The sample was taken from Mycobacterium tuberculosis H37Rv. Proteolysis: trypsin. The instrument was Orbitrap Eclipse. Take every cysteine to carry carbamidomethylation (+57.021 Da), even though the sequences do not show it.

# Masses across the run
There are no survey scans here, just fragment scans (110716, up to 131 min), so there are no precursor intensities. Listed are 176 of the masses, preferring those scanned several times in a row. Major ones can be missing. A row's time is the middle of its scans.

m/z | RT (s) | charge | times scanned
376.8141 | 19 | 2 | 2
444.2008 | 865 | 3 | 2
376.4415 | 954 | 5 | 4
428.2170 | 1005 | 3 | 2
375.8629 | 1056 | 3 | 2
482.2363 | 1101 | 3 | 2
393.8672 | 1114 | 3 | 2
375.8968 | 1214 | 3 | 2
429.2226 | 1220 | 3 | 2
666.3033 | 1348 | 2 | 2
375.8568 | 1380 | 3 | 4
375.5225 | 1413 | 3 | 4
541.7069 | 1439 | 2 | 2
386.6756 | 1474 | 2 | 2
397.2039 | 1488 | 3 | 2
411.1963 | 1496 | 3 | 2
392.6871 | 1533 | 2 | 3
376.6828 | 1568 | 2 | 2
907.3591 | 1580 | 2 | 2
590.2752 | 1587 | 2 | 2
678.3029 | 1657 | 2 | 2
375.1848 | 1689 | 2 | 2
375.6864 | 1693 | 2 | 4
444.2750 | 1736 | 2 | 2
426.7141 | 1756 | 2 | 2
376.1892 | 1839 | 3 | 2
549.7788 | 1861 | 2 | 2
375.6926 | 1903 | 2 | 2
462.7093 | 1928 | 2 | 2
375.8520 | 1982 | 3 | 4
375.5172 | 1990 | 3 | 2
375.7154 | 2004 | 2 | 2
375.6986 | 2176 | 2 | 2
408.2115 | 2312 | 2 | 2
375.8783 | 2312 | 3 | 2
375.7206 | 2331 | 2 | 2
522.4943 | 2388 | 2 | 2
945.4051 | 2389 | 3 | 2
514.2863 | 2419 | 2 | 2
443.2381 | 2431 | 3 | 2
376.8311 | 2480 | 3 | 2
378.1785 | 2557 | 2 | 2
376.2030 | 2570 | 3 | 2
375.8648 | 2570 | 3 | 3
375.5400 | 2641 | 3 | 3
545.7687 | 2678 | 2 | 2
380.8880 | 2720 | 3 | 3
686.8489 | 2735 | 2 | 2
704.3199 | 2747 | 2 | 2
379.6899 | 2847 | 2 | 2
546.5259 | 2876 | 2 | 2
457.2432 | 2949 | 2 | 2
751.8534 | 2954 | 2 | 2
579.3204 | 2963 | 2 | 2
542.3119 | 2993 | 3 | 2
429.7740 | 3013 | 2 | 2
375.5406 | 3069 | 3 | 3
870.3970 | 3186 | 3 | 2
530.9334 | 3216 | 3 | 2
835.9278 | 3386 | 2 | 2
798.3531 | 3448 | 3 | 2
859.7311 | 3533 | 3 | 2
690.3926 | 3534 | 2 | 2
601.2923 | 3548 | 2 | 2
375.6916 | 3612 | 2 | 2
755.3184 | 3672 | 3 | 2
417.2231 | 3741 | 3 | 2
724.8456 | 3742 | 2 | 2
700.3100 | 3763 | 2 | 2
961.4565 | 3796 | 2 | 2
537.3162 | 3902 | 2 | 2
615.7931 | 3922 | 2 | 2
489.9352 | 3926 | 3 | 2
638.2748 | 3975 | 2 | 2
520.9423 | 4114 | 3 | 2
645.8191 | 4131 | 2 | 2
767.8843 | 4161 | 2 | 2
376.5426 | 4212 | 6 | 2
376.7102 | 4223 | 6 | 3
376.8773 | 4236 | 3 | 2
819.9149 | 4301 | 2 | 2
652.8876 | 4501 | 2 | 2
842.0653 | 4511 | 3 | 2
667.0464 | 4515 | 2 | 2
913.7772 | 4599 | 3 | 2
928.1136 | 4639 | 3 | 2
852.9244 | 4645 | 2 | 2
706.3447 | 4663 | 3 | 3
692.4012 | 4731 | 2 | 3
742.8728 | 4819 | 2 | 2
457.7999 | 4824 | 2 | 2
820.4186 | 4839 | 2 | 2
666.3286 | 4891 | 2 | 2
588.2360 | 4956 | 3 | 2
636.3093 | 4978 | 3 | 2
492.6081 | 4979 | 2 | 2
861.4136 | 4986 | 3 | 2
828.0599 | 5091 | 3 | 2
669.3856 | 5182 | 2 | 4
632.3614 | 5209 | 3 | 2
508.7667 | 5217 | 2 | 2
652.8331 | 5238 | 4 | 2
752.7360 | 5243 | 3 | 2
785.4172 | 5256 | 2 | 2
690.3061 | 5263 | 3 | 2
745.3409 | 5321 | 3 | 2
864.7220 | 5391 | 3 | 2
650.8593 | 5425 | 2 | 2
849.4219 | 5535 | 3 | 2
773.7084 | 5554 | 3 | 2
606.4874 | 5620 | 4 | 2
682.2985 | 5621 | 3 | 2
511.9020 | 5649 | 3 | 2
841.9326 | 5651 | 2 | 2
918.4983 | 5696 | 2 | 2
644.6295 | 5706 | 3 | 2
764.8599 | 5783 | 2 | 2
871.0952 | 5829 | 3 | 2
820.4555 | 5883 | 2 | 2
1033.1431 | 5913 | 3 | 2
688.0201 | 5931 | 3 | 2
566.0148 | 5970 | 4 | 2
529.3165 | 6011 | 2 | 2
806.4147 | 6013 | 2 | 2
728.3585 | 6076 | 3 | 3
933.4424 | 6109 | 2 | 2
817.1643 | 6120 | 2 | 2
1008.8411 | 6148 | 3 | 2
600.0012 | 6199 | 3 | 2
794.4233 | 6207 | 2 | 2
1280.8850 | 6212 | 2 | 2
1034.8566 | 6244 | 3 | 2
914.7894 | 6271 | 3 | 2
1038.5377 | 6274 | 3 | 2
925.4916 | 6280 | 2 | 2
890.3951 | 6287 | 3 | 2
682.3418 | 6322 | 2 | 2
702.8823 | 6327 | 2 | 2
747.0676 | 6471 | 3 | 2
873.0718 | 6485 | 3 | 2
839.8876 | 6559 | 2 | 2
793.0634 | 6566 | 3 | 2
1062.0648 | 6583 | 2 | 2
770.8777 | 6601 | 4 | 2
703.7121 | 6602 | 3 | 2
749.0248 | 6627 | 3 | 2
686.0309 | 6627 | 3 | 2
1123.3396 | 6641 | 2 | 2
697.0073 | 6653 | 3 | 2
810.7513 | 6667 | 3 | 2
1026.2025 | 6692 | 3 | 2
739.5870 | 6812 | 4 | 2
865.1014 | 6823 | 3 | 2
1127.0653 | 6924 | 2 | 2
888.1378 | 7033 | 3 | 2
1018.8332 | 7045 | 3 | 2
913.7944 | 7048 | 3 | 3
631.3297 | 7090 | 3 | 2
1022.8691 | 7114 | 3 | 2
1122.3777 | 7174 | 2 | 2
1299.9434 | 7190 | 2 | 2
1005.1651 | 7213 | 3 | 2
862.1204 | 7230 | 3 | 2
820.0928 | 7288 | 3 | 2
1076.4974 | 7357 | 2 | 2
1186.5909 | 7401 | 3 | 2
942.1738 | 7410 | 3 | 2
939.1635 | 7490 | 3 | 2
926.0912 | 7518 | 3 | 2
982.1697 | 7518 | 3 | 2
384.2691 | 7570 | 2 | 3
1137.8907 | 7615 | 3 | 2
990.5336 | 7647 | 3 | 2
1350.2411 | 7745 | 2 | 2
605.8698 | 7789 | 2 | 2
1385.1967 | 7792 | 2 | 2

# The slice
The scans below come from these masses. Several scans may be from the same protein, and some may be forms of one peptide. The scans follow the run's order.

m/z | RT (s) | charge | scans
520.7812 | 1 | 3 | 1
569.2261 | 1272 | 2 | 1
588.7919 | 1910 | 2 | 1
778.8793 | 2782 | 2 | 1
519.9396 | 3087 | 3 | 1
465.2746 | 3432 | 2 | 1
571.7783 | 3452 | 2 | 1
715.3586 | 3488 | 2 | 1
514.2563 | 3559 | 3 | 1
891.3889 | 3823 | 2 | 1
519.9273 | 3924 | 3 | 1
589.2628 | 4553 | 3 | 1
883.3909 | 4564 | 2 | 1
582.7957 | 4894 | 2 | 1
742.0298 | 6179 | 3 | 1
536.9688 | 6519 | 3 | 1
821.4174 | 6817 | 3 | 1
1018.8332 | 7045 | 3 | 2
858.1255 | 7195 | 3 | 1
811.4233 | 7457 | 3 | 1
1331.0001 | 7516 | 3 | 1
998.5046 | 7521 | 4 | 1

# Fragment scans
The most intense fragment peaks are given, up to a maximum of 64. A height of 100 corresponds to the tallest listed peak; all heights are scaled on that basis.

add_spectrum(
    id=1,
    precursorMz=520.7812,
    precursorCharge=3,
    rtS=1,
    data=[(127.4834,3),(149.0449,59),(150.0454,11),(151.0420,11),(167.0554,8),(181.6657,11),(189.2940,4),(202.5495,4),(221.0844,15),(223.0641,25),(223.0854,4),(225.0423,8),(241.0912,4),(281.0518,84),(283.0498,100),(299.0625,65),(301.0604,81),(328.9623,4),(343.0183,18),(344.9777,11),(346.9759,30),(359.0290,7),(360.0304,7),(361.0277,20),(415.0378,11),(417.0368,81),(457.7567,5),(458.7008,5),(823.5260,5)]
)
First choice: unidentified

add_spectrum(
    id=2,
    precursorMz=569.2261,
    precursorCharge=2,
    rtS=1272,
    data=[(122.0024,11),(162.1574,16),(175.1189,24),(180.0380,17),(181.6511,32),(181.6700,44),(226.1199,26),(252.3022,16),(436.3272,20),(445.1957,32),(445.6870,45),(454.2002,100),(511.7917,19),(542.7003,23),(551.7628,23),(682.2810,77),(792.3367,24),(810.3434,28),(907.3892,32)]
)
First choice: not identified

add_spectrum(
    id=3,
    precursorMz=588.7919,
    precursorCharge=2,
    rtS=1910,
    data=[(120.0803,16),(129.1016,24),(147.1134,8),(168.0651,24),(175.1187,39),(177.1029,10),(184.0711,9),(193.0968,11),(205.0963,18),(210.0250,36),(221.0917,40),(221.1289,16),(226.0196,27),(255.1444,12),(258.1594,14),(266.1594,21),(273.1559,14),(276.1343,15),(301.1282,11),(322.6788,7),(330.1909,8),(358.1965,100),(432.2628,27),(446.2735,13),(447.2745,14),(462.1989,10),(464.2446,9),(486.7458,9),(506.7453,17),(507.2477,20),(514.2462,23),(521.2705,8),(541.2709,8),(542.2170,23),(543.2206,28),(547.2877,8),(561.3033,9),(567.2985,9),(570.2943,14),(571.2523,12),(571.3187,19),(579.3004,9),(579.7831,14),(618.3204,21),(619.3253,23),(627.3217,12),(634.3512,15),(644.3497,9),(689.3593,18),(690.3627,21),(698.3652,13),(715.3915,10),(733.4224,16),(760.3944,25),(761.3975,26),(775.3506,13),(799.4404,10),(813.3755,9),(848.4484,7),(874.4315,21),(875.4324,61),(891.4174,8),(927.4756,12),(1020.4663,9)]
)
First choice: FGAADAPDTRR (0.99)
Annotated peaks:
y1: 175.1187
y3: 432.2628
y4: 547.2877
y5: 644.3497
y5^2: 322.6788
y6: 715.3915
y6^2: 358.1965
y9^2: 486.7458
b2: 205.0963
b3: 276.1343
b5: 462.1989
y5-NH3: 627.3217
y6-NH3: 698.3652
y7-NH3: 813.3755
y10-NH3^2: 506.7453
a2: 177.1029
p-H2O^2: 579.7831
immonium F: 120.0803
y10-NH3^2 iso1: 507.2477

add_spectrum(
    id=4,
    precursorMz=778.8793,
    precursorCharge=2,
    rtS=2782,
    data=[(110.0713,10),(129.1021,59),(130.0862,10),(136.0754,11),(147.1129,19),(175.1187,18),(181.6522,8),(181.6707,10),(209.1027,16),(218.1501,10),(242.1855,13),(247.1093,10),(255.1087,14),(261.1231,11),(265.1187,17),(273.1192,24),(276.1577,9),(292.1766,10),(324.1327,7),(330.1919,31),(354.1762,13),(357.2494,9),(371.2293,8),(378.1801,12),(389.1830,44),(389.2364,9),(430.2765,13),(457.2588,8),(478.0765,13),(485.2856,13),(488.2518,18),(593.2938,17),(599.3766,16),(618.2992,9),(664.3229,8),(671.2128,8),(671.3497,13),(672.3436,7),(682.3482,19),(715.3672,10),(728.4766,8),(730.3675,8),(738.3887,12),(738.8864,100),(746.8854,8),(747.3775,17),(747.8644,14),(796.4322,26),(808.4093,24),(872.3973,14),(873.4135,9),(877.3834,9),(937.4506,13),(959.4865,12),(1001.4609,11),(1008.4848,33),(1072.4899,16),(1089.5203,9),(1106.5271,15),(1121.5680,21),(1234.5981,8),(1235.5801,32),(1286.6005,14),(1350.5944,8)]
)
First choice: GNTVLAEHADGGM(ox)LR (0.99)
Annotated peaks:
y1: 175.1187
y6: 664.3229
y8: 872.3973
y9: 1001.4609
y10: 1072.4899
y11^2: 593.2938
b3: 273.1192
b10: 1008.4848
y5-CH4SO: 485.2856
y7-CH4SO: 671.3497
y8-CH4SO: 808.4093
y9-CH4SO: 937.4506
b3-H2O: 255.1087
b4-H2O: 354.1762
p-CH4SO^2: 746.8854
immonium H: 110.0713

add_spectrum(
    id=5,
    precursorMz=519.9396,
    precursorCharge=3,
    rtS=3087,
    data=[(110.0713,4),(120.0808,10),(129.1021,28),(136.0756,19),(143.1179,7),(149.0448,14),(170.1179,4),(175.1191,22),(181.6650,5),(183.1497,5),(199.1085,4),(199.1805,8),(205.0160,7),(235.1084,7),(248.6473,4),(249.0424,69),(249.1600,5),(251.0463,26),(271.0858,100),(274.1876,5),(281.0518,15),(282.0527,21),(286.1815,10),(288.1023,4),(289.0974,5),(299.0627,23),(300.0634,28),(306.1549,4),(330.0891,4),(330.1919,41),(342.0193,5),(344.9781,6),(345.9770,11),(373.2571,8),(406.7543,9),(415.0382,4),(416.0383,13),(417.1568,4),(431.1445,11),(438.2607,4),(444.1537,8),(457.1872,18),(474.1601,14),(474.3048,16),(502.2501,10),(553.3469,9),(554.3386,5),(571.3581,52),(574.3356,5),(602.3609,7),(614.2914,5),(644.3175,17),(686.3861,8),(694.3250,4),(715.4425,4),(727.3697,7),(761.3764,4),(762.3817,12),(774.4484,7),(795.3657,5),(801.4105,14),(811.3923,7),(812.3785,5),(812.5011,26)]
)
First choice: KVAAGCGLDDPTVVR (0.99)
Annotated peaks:
y1: 175.1191
y2: 274.1876
y3: 373.2571
y4: 474.3048
y5: 571.3581
y5^2: 286.1815
y6: 686.3861
y7: 801.4105
b7: 644.3175
y5-H2O: 553.3469

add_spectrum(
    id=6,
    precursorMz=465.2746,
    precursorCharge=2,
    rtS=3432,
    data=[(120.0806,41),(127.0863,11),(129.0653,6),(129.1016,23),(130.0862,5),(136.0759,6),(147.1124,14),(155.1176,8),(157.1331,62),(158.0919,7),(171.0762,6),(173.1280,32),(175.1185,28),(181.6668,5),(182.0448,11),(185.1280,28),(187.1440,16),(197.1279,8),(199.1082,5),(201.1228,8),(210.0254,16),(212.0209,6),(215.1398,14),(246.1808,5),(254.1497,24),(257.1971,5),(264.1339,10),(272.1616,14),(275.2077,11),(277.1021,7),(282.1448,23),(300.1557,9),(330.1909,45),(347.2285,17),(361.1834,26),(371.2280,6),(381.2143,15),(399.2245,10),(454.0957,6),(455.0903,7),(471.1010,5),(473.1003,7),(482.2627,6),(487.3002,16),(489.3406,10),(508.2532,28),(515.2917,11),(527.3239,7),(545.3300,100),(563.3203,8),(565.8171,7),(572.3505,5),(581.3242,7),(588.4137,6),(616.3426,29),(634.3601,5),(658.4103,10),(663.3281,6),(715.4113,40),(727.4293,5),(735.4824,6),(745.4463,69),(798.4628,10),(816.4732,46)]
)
First choice: LTVEQAIR (0.99)
Annotated peaks:
y1: 175.1185
y4: 487.3002
y5: 616.3426
y6: 715.4113
b2: 215.1398
y1-NH3: 158.0919
b2-H2O: 197.1279
a2: 187.1440
Likely also present: LASLPTTVK (2+), giving y1 147.1124, b2 185.1280, y2 246.1808, b3 272.1616, y3 347.2285, y5 545.3300, y6 658.4103, y7 745.4463

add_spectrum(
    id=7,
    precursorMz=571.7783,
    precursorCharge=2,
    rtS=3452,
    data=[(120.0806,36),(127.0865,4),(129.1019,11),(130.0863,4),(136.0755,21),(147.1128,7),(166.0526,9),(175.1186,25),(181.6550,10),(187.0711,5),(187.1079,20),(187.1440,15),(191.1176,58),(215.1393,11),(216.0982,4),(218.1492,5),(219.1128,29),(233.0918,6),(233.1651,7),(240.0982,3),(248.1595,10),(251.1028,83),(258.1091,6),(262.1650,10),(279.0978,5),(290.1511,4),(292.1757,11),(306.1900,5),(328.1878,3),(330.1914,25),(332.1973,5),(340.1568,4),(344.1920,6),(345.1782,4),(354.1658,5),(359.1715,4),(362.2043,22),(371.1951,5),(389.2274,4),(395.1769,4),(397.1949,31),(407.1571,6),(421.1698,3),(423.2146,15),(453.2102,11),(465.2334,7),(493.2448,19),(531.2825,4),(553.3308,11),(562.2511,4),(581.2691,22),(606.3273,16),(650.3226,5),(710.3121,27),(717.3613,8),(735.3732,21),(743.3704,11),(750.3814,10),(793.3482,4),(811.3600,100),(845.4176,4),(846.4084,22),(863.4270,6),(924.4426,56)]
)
First choice: AFITEQYDR (0.99)
Annotated peaks:
y1: 175.1186
y3: 453.2102
y4: 581.2691
y5: 710.3121
y6: 811.3600
y7: 924.4426
b2: 219.1128
b3: 332.1973
y6-H2O: 793.3482
a2: 191.1176
internal IT-CO: 187.1440
internal IT: 215.1393
internal EQ-H2O: 240.0982
internal YD-CO: 251.1028
internal EQ: 258.1091
internal YD: 279.0978
internal QYD: 407.1571
internal EQY: 421.1698
immonium F: 120.0806
immonium Y: 136.0755

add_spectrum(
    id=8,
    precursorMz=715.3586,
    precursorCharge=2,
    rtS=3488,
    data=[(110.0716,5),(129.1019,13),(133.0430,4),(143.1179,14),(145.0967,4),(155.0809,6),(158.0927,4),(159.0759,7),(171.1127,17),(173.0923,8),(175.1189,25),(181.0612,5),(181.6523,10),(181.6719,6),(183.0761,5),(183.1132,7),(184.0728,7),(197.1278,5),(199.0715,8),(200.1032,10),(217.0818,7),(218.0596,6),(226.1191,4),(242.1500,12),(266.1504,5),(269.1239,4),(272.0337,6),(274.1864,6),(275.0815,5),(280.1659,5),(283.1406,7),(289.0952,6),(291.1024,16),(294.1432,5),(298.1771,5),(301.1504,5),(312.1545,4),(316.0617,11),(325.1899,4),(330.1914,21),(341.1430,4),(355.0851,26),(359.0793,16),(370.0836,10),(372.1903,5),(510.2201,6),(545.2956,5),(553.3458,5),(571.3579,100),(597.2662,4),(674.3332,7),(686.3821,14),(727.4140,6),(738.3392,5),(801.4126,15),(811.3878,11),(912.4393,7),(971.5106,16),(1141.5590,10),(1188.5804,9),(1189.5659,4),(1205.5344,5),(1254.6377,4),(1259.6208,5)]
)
Compared with scan 5, this peptide measures about 128.09 Da lighter. Shared peaks include scan 5's y1, y2, y5, y6 and y7.
First choice: VAAGCGLDDPTVVR (0.99)
Annotated peaks:
y1: 175.1189
y2: 274.1864
y5: 571.3579
y6: 686.3821
y7: 801.4126
y9: 971.5106
y11: 1188.5804
y12: 1259.6208
b2: 171.1127
b3: 242.1500
y1-NH3: 158.0927
y5-H2O: 553.3458
a2: 143.1179
internal AAG: 200.1032
internal GCG: 275.0815
internal PTV-H2O: 280.1659
internal AGC: 289.0952
internal PTV: 298.1771
immonium C(cam): 133.0430

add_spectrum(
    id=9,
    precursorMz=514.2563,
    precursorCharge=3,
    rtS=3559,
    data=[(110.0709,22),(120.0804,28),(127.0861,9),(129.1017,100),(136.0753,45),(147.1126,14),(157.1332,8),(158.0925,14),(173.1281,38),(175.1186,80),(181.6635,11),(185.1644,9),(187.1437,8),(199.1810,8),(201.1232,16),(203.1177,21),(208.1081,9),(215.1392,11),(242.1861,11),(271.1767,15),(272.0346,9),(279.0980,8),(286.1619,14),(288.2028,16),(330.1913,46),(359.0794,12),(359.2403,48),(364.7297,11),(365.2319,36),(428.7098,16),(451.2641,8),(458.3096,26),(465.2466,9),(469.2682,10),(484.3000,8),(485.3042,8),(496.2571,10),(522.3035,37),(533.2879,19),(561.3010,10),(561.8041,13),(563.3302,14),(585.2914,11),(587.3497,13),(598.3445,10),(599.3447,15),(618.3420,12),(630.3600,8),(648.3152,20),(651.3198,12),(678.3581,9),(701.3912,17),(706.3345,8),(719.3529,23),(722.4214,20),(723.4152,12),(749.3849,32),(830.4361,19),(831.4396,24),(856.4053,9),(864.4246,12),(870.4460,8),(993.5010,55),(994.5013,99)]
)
Compared with scan 4, this peptide measures about 16.00 Da lighter. The peaks in common include that scan's y1. Shifted by that mass, divided by the ion's charge: that scan's y6 to 648.3152, y8 to 856.4053, y11^2 to 585.2914.
First choice: GNTVLAEHADGGMLR (0.99)
Annotated peaks:
y1: 175.1186
y2: 288.2028
y5: 533.2879
y6: 648.3152
y7: 719.3529
y8: 856.4053
y8^2: 428.7098
y11^2: 585.2914
y1-NH3: 158.0925
y2-NH3: 271.1767
immonium H: 110.0709

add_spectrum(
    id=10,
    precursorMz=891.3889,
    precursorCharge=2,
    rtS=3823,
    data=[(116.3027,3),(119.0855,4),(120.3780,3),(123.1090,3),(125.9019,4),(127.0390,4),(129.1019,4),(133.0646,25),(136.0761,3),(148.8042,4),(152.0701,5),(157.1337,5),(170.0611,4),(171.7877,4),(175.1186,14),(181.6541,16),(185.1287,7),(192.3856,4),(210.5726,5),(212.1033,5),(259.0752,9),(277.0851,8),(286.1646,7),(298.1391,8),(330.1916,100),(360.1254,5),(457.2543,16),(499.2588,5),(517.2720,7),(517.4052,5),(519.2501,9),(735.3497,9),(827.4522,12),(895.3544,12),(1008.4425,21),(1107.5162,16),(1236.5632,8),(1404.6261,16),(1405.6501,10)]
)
First choice: EM(ox)TPAEVLCSESQER (0.99)
Annotated peaks:
y1: 175.1186
y4: 519.2501
y7: 895.3544
y8: 1008.4425
y9: 1107.5162
y10: 1236.5632
y12: 1404.6261
b2: 277.0851
b2-H2O: 259.0752
b3-H2O: 360.1254
internal PAE: 298.1391

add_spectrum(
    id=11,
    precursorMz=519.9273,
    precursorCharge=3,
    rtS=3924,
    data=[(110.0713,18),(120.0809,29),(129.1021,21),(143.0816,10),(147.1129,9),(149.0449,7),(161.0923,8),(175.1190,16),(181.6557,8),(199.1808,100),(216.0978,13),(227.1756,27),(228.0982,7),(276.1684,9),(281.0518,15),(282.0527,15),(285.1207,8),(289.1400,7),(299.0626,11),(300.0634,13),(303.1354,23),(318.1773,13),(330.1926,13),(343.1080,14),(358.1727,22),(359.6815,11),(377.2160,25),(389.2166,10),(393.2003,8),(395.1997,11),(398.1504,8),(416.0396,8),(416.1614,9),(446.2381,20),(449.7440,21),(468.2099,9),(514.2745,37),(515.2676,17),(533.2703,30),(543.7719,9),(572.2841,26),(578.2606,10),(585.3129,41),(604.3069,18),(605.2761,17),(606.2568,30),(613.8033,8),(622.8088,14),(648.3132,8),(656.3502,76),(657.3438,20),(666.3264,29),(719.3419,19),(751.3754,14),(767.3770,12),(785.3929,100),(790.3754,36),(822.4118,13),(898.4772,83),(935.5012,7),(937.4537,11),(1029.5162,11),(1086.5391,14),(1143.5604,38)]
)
First choice: QEDLHLAFASGAGNK (0.99)
Annotated peaks:
y1: 147.1129
y3: 318.1773
y4: 389.2166
y5: 446.2381
y6: 533.2703
y7: 604.3069
y8: 751.3754
y9: 822.4118
y10: 935.5012
y1-H2O: 129.1021
b4-H2O: 468.2099
b5-H2O: 605.2761
b5-NH3: 606.2568
b5-H2O^2: 303.1354
b6-NH3: 719.3419
b6-H2O^2: 359.6815
b7-NH3: 790.3754
b7-H2O^2: 395.1997
b8-NH3: 937.4537
internal ASG: 216.0978
immonium H: 110.0713
immonium F: 120.0809
Likely also present: ILSTGGMLEAAHTTR (3+), giving y1 175.1190, b2 227.1756, y2 276.1684, y3 377.2160, y4 514.2745, y5 585.3129, y6 656.3502, y7 785.3929, y8 898.4772, y9 1029.5162, y10 1086.5391, y11 1143.5604

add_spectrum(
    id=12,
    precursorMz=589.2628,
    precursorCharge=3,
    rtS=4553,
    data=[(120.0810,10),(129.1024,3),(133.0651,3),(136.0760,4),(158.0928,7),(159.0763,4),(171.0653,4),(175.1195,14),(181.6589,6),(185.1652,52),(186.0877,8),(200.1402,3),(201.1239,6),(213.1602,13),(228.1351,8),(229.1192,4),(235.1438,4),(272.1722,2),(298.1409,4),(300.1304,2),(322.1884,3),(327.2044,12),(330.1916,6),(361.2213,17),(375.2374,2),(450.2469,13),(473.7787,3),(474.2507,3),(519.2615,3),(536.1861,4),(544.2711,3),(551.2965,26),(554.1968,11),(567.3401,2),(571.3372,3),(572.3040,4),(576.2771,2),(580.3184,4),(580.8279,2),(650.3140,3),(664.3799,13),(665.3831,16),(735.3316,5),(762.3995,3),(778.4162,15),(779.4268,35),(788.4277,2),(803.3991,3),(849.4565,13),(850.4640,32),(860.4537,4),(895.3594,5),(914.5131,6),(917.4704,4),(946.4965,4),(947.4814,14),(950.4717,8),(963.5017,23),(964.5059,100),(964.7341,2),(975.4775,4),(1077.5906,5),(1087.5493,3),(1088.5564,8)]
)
Relative to scan 10, the neutral mass is about 16.00 Da lighter. Recurring here: that scan's y1, y4 and y7.
First choice: EMTPAEVLCSESQER (0.90)
Annotated peaks:
y1: 175.1195
y4: 519.2615
y6: 735.3316
y7: 895.3594
y1-NH3: 158.0928
Likely also present: VINANLTGAFR (2+), giving b2 213.1602, y2 322.1884, b3 327.2044, y4 450.2469, y5 551.2965, y6 664.3799, y7 778.4162, y8 849.4565, y9 963.5017

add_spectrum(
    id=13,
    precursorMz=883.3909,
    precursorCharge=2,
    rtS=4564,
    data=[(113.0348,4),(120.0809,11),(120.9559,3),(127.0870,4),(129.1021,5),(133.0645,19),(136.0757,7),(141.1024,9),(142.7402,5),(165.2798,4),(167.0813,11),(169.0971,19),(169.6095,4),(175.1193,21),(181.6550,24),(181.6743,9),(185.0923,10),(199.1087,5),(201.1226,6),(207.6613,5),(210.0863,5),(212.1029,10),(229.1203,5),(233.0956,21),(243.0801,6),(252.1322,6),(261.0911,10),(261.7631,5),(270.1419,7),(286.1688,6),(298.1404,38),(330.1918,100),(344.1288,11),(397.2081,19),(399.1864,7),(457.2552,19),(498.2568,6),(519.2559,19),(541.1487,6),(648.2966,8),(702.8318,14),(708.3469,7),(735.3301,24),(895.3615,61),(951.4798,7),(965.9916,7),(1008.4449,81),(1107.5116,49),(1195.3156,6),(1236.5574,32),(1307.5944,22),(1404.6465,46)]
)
The same neutral mass as scan 12, at another charge and at about the same time. The peaks in common include scan 12's y1, y4, y6 and y7.
First choice: EMTPAEVLCSESQER (0.99)
Annotated peaks:
y1: 175.1193
y4: 519.2559
y5: 648.2966
y6: 735.3301
y7: 895.3615
y8: 1008.4449
y9: 1107.5116
y10: 1236.5574
y11: 1307.5944
y12: 1404.6465
y12^2: 702.8318
b2: 261.0911
b2-H2O: 243.0801
b3-H2O: 344.1288
a2: 233.0956
internal PA-CO: 141.1024
internal PA: 169.0971
internal TP: 199.1087
internal EV-CO: 201.1226
internal EV: 229.1203
internal PAE: 298.1404
internal PAEV: 397.2081
internal TPAE: 399.1864

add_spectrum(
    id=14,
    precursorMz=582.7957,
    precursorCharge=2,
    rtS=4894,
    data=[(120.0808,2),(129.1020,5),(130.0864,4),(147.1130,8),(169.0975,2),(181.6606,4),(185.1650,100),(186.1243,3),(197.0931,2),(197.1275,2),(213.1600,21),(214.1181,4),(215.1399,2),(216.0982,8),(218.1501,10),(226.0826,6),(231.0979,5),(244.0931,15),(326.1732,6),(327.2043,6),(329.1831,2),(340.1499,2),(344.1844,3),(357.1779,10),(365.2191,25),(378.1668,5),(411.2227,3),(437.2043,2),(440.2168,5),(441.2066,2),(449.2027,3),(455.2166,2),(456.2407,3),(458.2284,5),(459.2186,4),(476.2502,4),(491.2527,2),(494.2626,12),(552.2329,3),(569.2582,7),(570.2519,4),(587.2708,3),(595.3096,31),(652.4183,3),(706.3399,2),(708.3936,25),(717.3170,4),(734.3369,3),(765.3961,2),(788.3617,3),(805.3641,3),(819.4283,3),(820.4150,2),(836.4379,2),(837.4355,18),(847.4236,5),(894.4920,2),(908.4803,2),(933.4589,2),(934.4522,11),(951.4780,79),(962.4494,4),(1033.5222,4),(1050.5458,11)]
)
First choice: NVDAFLAVCR (0.90)
Annotated peaks:
y6: 765.3961
y7: 836.4379
y8: 951.4780
y9: 1050.5458
b2: 214.1181
y7-NH3: 819.4283
y8-H2O: 933.4589
y8-NH3: 934.4522
y9-NH3: 1033.5222
b2-NH3: 197.0931
a2: 186.1243
immonium F: 120.0808

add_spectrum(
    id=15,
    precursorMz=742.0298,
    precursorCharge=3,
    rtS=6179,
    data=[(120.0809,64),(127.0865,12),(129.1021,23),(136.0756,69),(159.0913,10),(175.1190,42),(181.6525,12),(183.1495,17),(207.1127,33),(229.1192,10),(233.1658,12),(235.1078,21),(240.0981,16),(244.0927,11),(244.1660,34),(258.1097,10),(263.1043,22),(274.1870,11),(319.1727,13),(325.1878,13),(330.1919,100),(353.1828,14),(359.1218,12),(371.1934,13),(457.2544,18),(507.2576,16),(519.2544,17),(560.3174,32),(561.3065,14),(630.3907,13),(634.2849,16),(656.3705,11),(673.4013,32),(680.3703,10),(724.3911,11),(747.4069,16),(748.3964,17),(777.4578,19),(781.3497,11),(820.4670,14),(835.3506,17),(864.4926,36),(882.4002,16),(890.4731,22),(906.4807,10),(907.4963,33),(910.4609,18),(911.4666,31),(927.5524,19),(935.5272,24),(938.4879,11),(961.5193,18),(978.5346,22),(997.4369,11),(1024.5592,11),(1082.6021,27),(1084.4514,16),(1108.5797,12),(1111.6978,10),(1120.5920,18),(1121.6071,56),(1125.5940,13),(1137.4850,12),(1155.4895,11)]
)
First choice: TGLDGIGGVSVLASDTFDAEGSR (0.90)
Annotated peaks:
y1: 175.1190
y3: 319.1727
y5: 519.2544
y6: 634.2849
y7: 781.3497
y8: 882.4002
y9: 997.4369
y10: 1084.4514
y11: 1155.4895
y11-H2O: 1137.4850
y19-H2O^2: 910.4609
b11-H2O: 938.4879
a3: 244.1660
internal AEG-H2O: 240.0981
internal AEG: 258.1097
immonium F: 120.0809

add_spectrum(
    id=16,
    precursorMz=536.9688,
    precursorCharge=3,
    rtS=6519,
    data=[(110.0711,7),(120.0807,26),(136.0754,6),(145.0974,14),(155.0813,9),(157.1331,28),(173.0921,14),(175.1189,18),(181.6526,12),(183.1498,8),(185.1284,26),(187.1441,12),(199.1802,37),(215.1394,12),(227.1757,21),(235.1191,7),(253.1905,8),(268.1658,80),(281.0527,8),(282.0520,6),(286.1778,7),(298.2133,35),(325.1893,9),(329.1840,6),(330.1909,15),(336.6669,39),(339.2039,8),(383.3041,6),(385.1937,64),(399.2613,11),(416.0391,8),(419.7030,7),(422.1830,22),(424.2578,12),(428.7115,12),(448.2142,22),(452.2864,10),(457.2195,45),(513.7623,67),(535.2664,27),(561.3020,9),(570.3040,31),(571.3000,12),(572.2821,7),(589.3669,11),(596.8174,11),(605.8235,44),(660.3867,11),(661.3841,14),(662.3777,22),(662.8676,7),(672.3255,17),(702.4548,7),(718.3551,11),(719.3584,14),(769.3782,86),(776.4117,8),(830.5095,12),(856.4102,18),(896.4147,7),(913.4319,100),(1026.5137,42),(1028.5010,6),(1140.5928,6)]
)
First choice: ATLLALLGSPHLCSR (0.99)
Annotated peaks:
y1: 175.1189
y3: 422.1830
y4: 535.2664
y5: 672.3255
y5^2: 336.6669
y6: 769.3782
y6^2: 385.1937
y7: 856.4102
y7^2: 428.7115
y8: 913.4319
y8^2: 457.2195
y9: 1026.5137
y9^2: 513.7623
y10^2: 570.3040
y11^2: 605.8235
b2: 173.0921
b3: 286.1778
b4: 399.2613
y7-H2O^2: 419.7030
y8-H2O^2: 448.2142
y10-H2O^2: 561.3020
y11-H2O^2: 596.8174
b2-H2O: 155.0813
b3-H2O: 268.1658
b5-H2O: 452.2864
a2: 145.0974
internal LA-CO: 157.1331
internal LA: 185.1284
internal TL-CO: 187.1441
internal LL-CO: 199.1802
internal TL: 215.1394
internal LL: 227.1757
internal PH: 235.1191
internal LLA: 298.2133
immonium H: 110.0711

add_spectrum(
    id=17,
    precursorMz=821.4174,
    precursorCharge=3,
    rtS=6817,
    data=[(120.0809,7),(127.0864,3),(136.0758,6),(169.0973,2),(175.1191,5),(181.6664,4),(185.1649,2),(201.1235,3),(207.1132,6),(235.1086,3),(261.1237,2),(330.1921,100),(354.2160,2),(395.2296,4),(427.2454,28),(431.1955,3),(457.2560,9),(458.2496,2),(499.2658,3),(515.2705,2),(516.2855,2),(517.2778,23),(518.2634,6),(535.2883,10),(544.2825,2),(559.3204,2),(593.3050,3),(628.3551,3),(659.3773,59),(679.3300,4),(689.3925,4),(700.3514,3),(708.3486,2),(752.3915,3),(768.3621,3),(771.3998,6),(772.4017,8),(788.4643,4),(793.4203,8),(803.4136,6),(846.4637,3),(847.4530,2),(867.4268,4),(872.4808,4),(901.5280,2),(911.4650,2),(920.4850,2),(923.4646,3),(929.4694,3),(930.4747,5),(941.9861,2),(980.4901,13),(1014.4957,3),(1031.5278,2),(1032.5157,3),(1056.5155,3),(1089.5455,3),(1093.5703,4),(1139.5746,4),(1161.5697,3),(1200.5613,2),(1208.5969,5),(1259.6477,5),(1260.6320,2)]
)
First choice: AAMLAGIGENAGVVDIGDGWAVTFK (0.90)
Annotated peaks:
y3: 395.2296
y8: 923.4646
y9: 980.4901
y10: 1093.5703
y11: 1208.5969
b5: 458.2496
b6: 515.2705
b7: 628.3551
b12: 1056.5155
immonium F: 120.0809

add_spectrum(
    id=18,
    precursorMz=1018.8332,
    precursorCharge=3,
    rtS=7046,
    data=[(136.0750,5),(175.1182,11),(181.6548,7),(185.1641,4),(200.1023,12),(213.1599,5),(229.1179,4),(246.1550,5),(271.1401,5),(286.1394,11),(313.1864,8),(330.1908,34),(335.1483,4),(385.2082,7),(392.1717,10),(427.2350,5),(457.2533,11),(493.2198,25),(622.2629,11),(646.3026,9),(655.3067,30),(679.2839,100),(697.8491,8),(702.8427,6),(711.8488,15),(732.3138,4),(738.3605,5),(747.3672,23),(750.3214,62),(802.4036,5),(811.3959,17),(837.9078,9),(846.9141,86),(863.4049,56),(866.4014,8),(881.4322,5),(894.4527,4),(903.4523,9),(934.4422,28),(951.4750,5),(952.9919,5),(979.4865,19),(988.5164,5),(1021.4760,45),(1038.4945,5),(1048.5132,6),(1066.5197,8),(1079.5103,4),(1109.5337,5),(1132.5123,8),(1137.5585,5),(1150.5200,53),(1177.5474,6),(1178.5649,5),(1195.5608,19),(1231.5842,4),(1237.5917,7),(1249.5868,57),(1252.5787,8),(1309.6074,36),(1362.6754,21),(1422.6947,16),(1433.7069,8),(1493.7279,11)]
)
First choice: DGLVSAAHDLSEGGLAQAIVESALAGETGCR (0.99)
Annotated peaks:
y1: 175.1182
y2: 335.1483
y3: 392.1717
y4: 493.2198
y5: 622.2629
y6: 679.2839
y7: 750.3214
y8: 863.4049
y9: 934.4422
y10: 1021.4760
y11: 1150.5200
y12: 1249.5868
y13: 1362.6754
y14: 1433.7069
b3: 286.1394
b4: 385.2082
b9: 866.4014
b10: 979.4865
b11: 1066.5197
b12: 1195.5608
b13: 1252.5787
b14: 1309.6074
b14^2: 655.3067
b15: 1422.6947
b15^2: 711.8488
b16: 1493.7279
b16^2: 747.3672
b17^2: 811.3959
b18^2: 846.9141
b19^2: 903.4523
b20^2: 952.9919
y7-H2O: 732.3138
y11-H2O: 1132.5123
y12-H2O: 1231.5842
b11-H2O: 1048.5132
b12-H2O: 1177.5474
b14-H2O^2: 646.3026
b15-H2O^2: 702.8427
b16-H2O^2: 738.3605
b18-H2O^2: 837.9078
b19-H2O^2: 894.4527
internal LV-CO: 185.1641
internal AQ: 200.1023
internal LV: 213.1599
internal DL: 229.1179
internal AQA: 271.1401
internal LAQ: 313.1864

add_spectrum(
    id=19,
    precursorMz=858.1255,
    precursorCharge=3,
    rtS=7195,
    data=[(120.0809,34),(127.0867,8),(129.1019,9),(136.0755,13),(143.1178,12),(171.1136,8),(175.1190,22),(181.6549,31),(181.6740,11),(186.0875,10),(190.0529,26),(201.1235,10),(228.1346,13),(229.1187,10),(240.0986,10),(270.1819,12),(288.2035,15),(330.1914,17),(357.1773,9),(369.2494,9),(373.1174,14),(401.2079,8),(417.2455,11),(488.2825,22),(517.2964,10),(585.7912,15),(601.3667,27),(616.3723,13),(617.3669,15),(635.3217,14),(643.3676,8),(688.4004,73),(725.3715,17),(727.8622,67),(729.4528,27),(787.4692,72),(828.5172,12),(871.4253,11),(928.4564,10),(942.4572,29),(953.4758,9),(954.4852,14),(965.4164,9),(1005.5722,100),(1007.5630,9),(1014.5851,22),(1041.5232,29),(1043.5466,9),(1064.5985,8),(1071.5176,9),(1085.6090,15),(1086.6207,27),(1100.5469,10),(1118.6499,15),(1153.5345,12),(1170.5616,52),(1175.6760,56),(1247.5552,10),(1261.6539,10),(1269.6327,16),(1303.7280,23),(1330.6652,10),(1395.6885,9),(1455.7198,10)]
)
First choice: IGVVDQGSDAVEVQGLFAVSLAELR (0.99)
Annotated peaks:
y1: 175.1190
y2: 288.2035
y3: 417.2455
y4: 488.2825
y5: 601.3667
y6: 688.4004
y7: 787.4692
y9: 1005.5722
y10: 1118.6499
y11: 1175.6760
y12: 1303.7280
b2: 171.1136
b3: 270.1819
b4: 369.2494
b9: 871.4253
b10: 942.4572
b11: 1041.5232
b12: 1170.5616
b13: 1269.6327
y12-H2O^2: 643.3676
b12-NH3: 1153.5345
a2: 143.1178
internal QG: 186.0875
internal SL: 201.1235
internal VQ: 228.1346
internal VE: 229.1187
internal EVQ: 357.1773
immonium F: 120.0809
Likely also present: GWTTCNYVVASNMADAVLVDLAAK (3+), giving y5 517.2964, y7 729.4528, y8 828.5172, y10 1014.5851

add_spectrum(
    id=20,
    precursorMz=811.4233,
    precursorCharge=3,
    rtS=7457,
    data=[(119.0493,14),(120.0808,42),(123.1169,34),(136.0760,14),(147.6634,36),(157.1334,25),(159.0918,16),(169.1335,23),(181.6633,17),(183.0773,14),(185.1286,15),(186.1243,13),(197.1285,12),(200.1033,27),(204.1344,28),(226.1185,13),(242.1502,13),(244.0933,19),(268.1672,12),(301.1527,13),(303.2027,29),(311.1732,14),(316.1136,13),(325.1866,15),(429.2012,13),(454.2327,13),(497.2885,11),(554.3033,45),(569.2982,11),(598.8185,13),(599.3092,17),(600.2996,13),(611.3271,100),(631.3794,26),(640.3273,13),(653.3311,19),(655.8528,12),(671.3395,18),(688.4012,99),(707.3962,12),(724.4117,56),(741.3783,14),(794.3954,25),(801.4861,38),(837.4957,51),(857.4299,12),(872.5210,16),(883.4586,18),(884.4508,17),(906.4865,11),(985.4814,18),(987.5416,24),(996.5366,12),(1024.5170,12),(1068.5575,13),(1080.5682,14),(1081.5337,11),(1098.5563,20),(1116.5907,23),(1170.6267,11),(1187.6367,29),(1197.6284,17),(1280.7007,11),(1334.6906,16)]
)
First choice: AQTIDAAWQLFAEDAIGSLQVGK (0.99)
Annotated peaks:
y2: 204.1344
y3: 303.2027
y6: 631.3794
y7: 688.4012
y8: 801.4861
y9: 872.5210
y10: 987.5416
y11: 1116.5907
y12: 1187.6367
y13: 1334.6906
b2: 200.1033
b3: 301.1527
b6: 600.2996
b7: 671.3395
b8: 857.4299
b9: 985.4814
b10: 1098.5563
y2-H2O: 186.1243
b2-NH3: 183.0773
b7-H2O: 653.3311
b10-NH3: 1081.5337
internal AI-CO: 157.1334
internal AI: 185.1286
internal QL: 242.1502
internal AED: 316.1136
internal EDAI: 429.2012
immonium F: 120.0808
immonium W: 159.0918

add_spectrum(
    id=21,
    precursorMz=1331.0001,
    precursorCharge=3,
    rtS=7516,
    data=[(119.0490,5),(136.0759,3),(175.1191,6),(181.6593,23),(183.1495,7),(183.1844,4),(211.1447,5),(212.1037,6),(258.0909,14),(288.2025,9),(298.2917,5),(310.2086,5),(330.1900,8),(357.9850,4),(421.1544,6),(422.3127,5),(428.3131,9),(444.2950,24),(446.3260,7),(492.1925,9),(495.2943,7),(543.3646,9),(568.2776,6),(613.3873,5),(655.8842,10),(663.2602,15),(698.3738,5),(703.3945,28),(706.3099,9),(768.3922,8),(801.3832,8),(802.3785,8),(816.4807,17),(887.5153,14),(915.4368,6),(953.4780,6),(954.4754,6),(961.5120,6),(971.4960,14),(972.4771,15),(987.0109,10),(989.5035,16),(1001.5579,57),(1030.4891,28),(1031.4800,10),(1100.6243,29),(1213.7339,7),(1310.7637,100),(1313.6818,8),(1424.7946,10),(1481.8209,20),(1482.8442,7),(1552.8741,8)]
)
First choice: GIGGYGNSLGLPNIGGETVFDPCYAGNPLVNALCVGVLR (0.90)
Annotated peaks:
y1: 175.1191
y2: 288.2025
y4: 444.2950
y5: 543.3646
y6: 703.3945
y7: 816.4807
y8: 887.5153
y9: 1001.5579
y10: 1100.6243
y12: 1310.7637
y12^2: 655.8842
y13: 1424.7946
y14: 1481.8209
y15: 1552.8741
y18^2: 987.0109
b8: 706.3099
b11: 989.5035
b14: 1313.6818
b9-H2O: 801.3832
b9-NH3: 802.3785
b11-H2O: 971.4960
b11-NH3: 972.4771
a11: 961.5120
internal LP-CO: 183.1495
internal LP: 211.1447
internal PN: 212.1037
internal PC: 258.0909
internal PCY: 421.1544
internal PCYA: 492.1925
internal PLVNA: 495.2943
internal PNIGGE: 568.2776
internal PCYAGN: 663.2602
immonium Y: 136.0759

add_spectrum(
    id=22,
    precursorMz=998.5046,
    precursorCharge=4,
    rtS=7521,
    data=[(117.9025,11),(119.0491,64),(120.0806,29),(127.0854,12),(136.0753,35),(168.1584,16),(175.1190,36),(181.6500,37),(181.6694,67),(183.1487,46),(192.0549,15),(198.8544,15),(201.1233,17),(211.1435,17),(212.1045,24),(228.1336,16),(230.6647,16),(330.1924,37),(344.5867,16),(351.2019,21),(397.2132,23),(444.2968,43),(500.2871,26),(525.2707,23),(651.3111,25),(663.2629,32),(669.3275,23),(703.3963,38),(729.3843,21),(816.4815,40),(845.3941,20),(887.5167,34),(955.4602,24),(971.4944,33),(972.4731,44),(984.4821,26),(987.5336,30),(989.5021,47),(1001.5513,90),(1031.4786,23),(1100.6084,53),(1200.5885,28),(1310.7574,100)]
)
The same neutral mass as scan 21, at another charge and at about the same time. Recurring here: scan 21's y1, y4, y6, y7, y8, y9, y10 and y12.
First choice: GIGGYGNSLGLPNIGGETVFDPCYAGNPLVNALCVGVLR (0.90)
Annotated peaks:
y1: 175.1190
y4: 444.2968
y6: 703.3963
y7: 816.4815
y8: 887.5167
y9: 1001.5513
y10: 1100.6084
y12: 1310.7574
b3: 228.1336
b11: 989.5021
b13: 1200.5885
b11-H2O: 971.4944
b11-NH3: 972.4731
internal LP-CO: 183.1487
internal SL: 201.1233
internal LP: 211.1435
internal PN: 212.1045
immonium F: 120.0806
immonium Y: 136.0753

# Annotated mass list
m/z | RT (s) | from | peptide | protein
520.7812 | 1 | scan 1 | no label | -
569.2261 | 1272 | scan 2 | no label | -
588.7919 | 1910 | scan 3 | FGAADAPDTRR | purL
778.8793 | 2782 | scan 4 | GNTVLAEHADGGM(ox)LR | purL
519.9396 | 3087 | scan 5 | KVAAGCGLDDPTVVR | ribH
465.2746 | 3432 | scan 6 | LTVEQAIR | Conserved protein (O06418)
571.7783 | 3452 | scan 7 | AFITEQYDR | purL
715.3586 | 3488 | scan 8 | VAAGCGLDDPTVVR | ribH
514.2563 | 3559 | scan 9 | GNTVLAEHADGGMLR | purL
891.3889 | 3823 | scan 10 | EM(ox)TPAEVLCSESQER | purL
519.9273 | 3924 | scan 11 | QEDLHLAFASGAGNK | purL
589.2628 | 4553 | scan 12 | EMTPAEVLCSESQER | purL
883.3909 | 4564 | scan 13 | EMTPAEVLCSESQER | purL
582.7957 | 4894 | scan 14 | NVDAFLAVCR | purL
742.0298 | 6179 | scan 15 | TGLDGIGGVSVLASDTFDAEGSR | purL
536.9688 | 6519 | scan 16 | ATLLALLGSPHLCSR | purL
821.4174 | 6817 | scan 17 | AAMLAGIGENAGVVDIGDGWAVTFK | purL
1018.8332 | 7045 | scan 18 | DGLVSAAHDLSEGGLAQAIVESALAGETGCR | purL
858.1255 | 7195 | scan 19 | IGVVDQGSDAVEVQGLFAVSLAELR | purL
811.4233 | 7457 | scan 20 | AQTIDAAWQLFAEDAIGSLQVGK | Conserved protein (O06418)
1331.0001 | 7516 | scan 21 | GIGGYGNSLGLPNIGGETVFDPCYAGNPLVNALCVGVLR | purL
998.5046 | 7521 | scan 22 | GIGGYGNSLGLPNIGGETVFDPCYAGNPLVNALCVGVLR | purL

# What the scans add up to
- Scans 3, 4, 7, 9, 10, 11, 12, 13, 14, 15, 16, 17, 18, 19, 21 and 22: 12 peptides of Phosphoribosylformylglycinamidine synthase subunit PurL (purL, P9WHL7). These scans cover residues 89-113, 156-166, 174-227, 235-257, 326-340, 349-358, 432-455, 459-473, 653-683 and 730-754 of its 766 residues.
- Scans 5 and 8: 2 peptides of 6,7-dimethyl-8-ribityllumazine synthase (ribH, P9WHE9). These scans cover residues 41-55 of its 160 residues.
- Scans 6 and 20: 2 peptides of Conserved protein (Rv0552, O06418). These scans cover residues 467-497 of its 534 residues.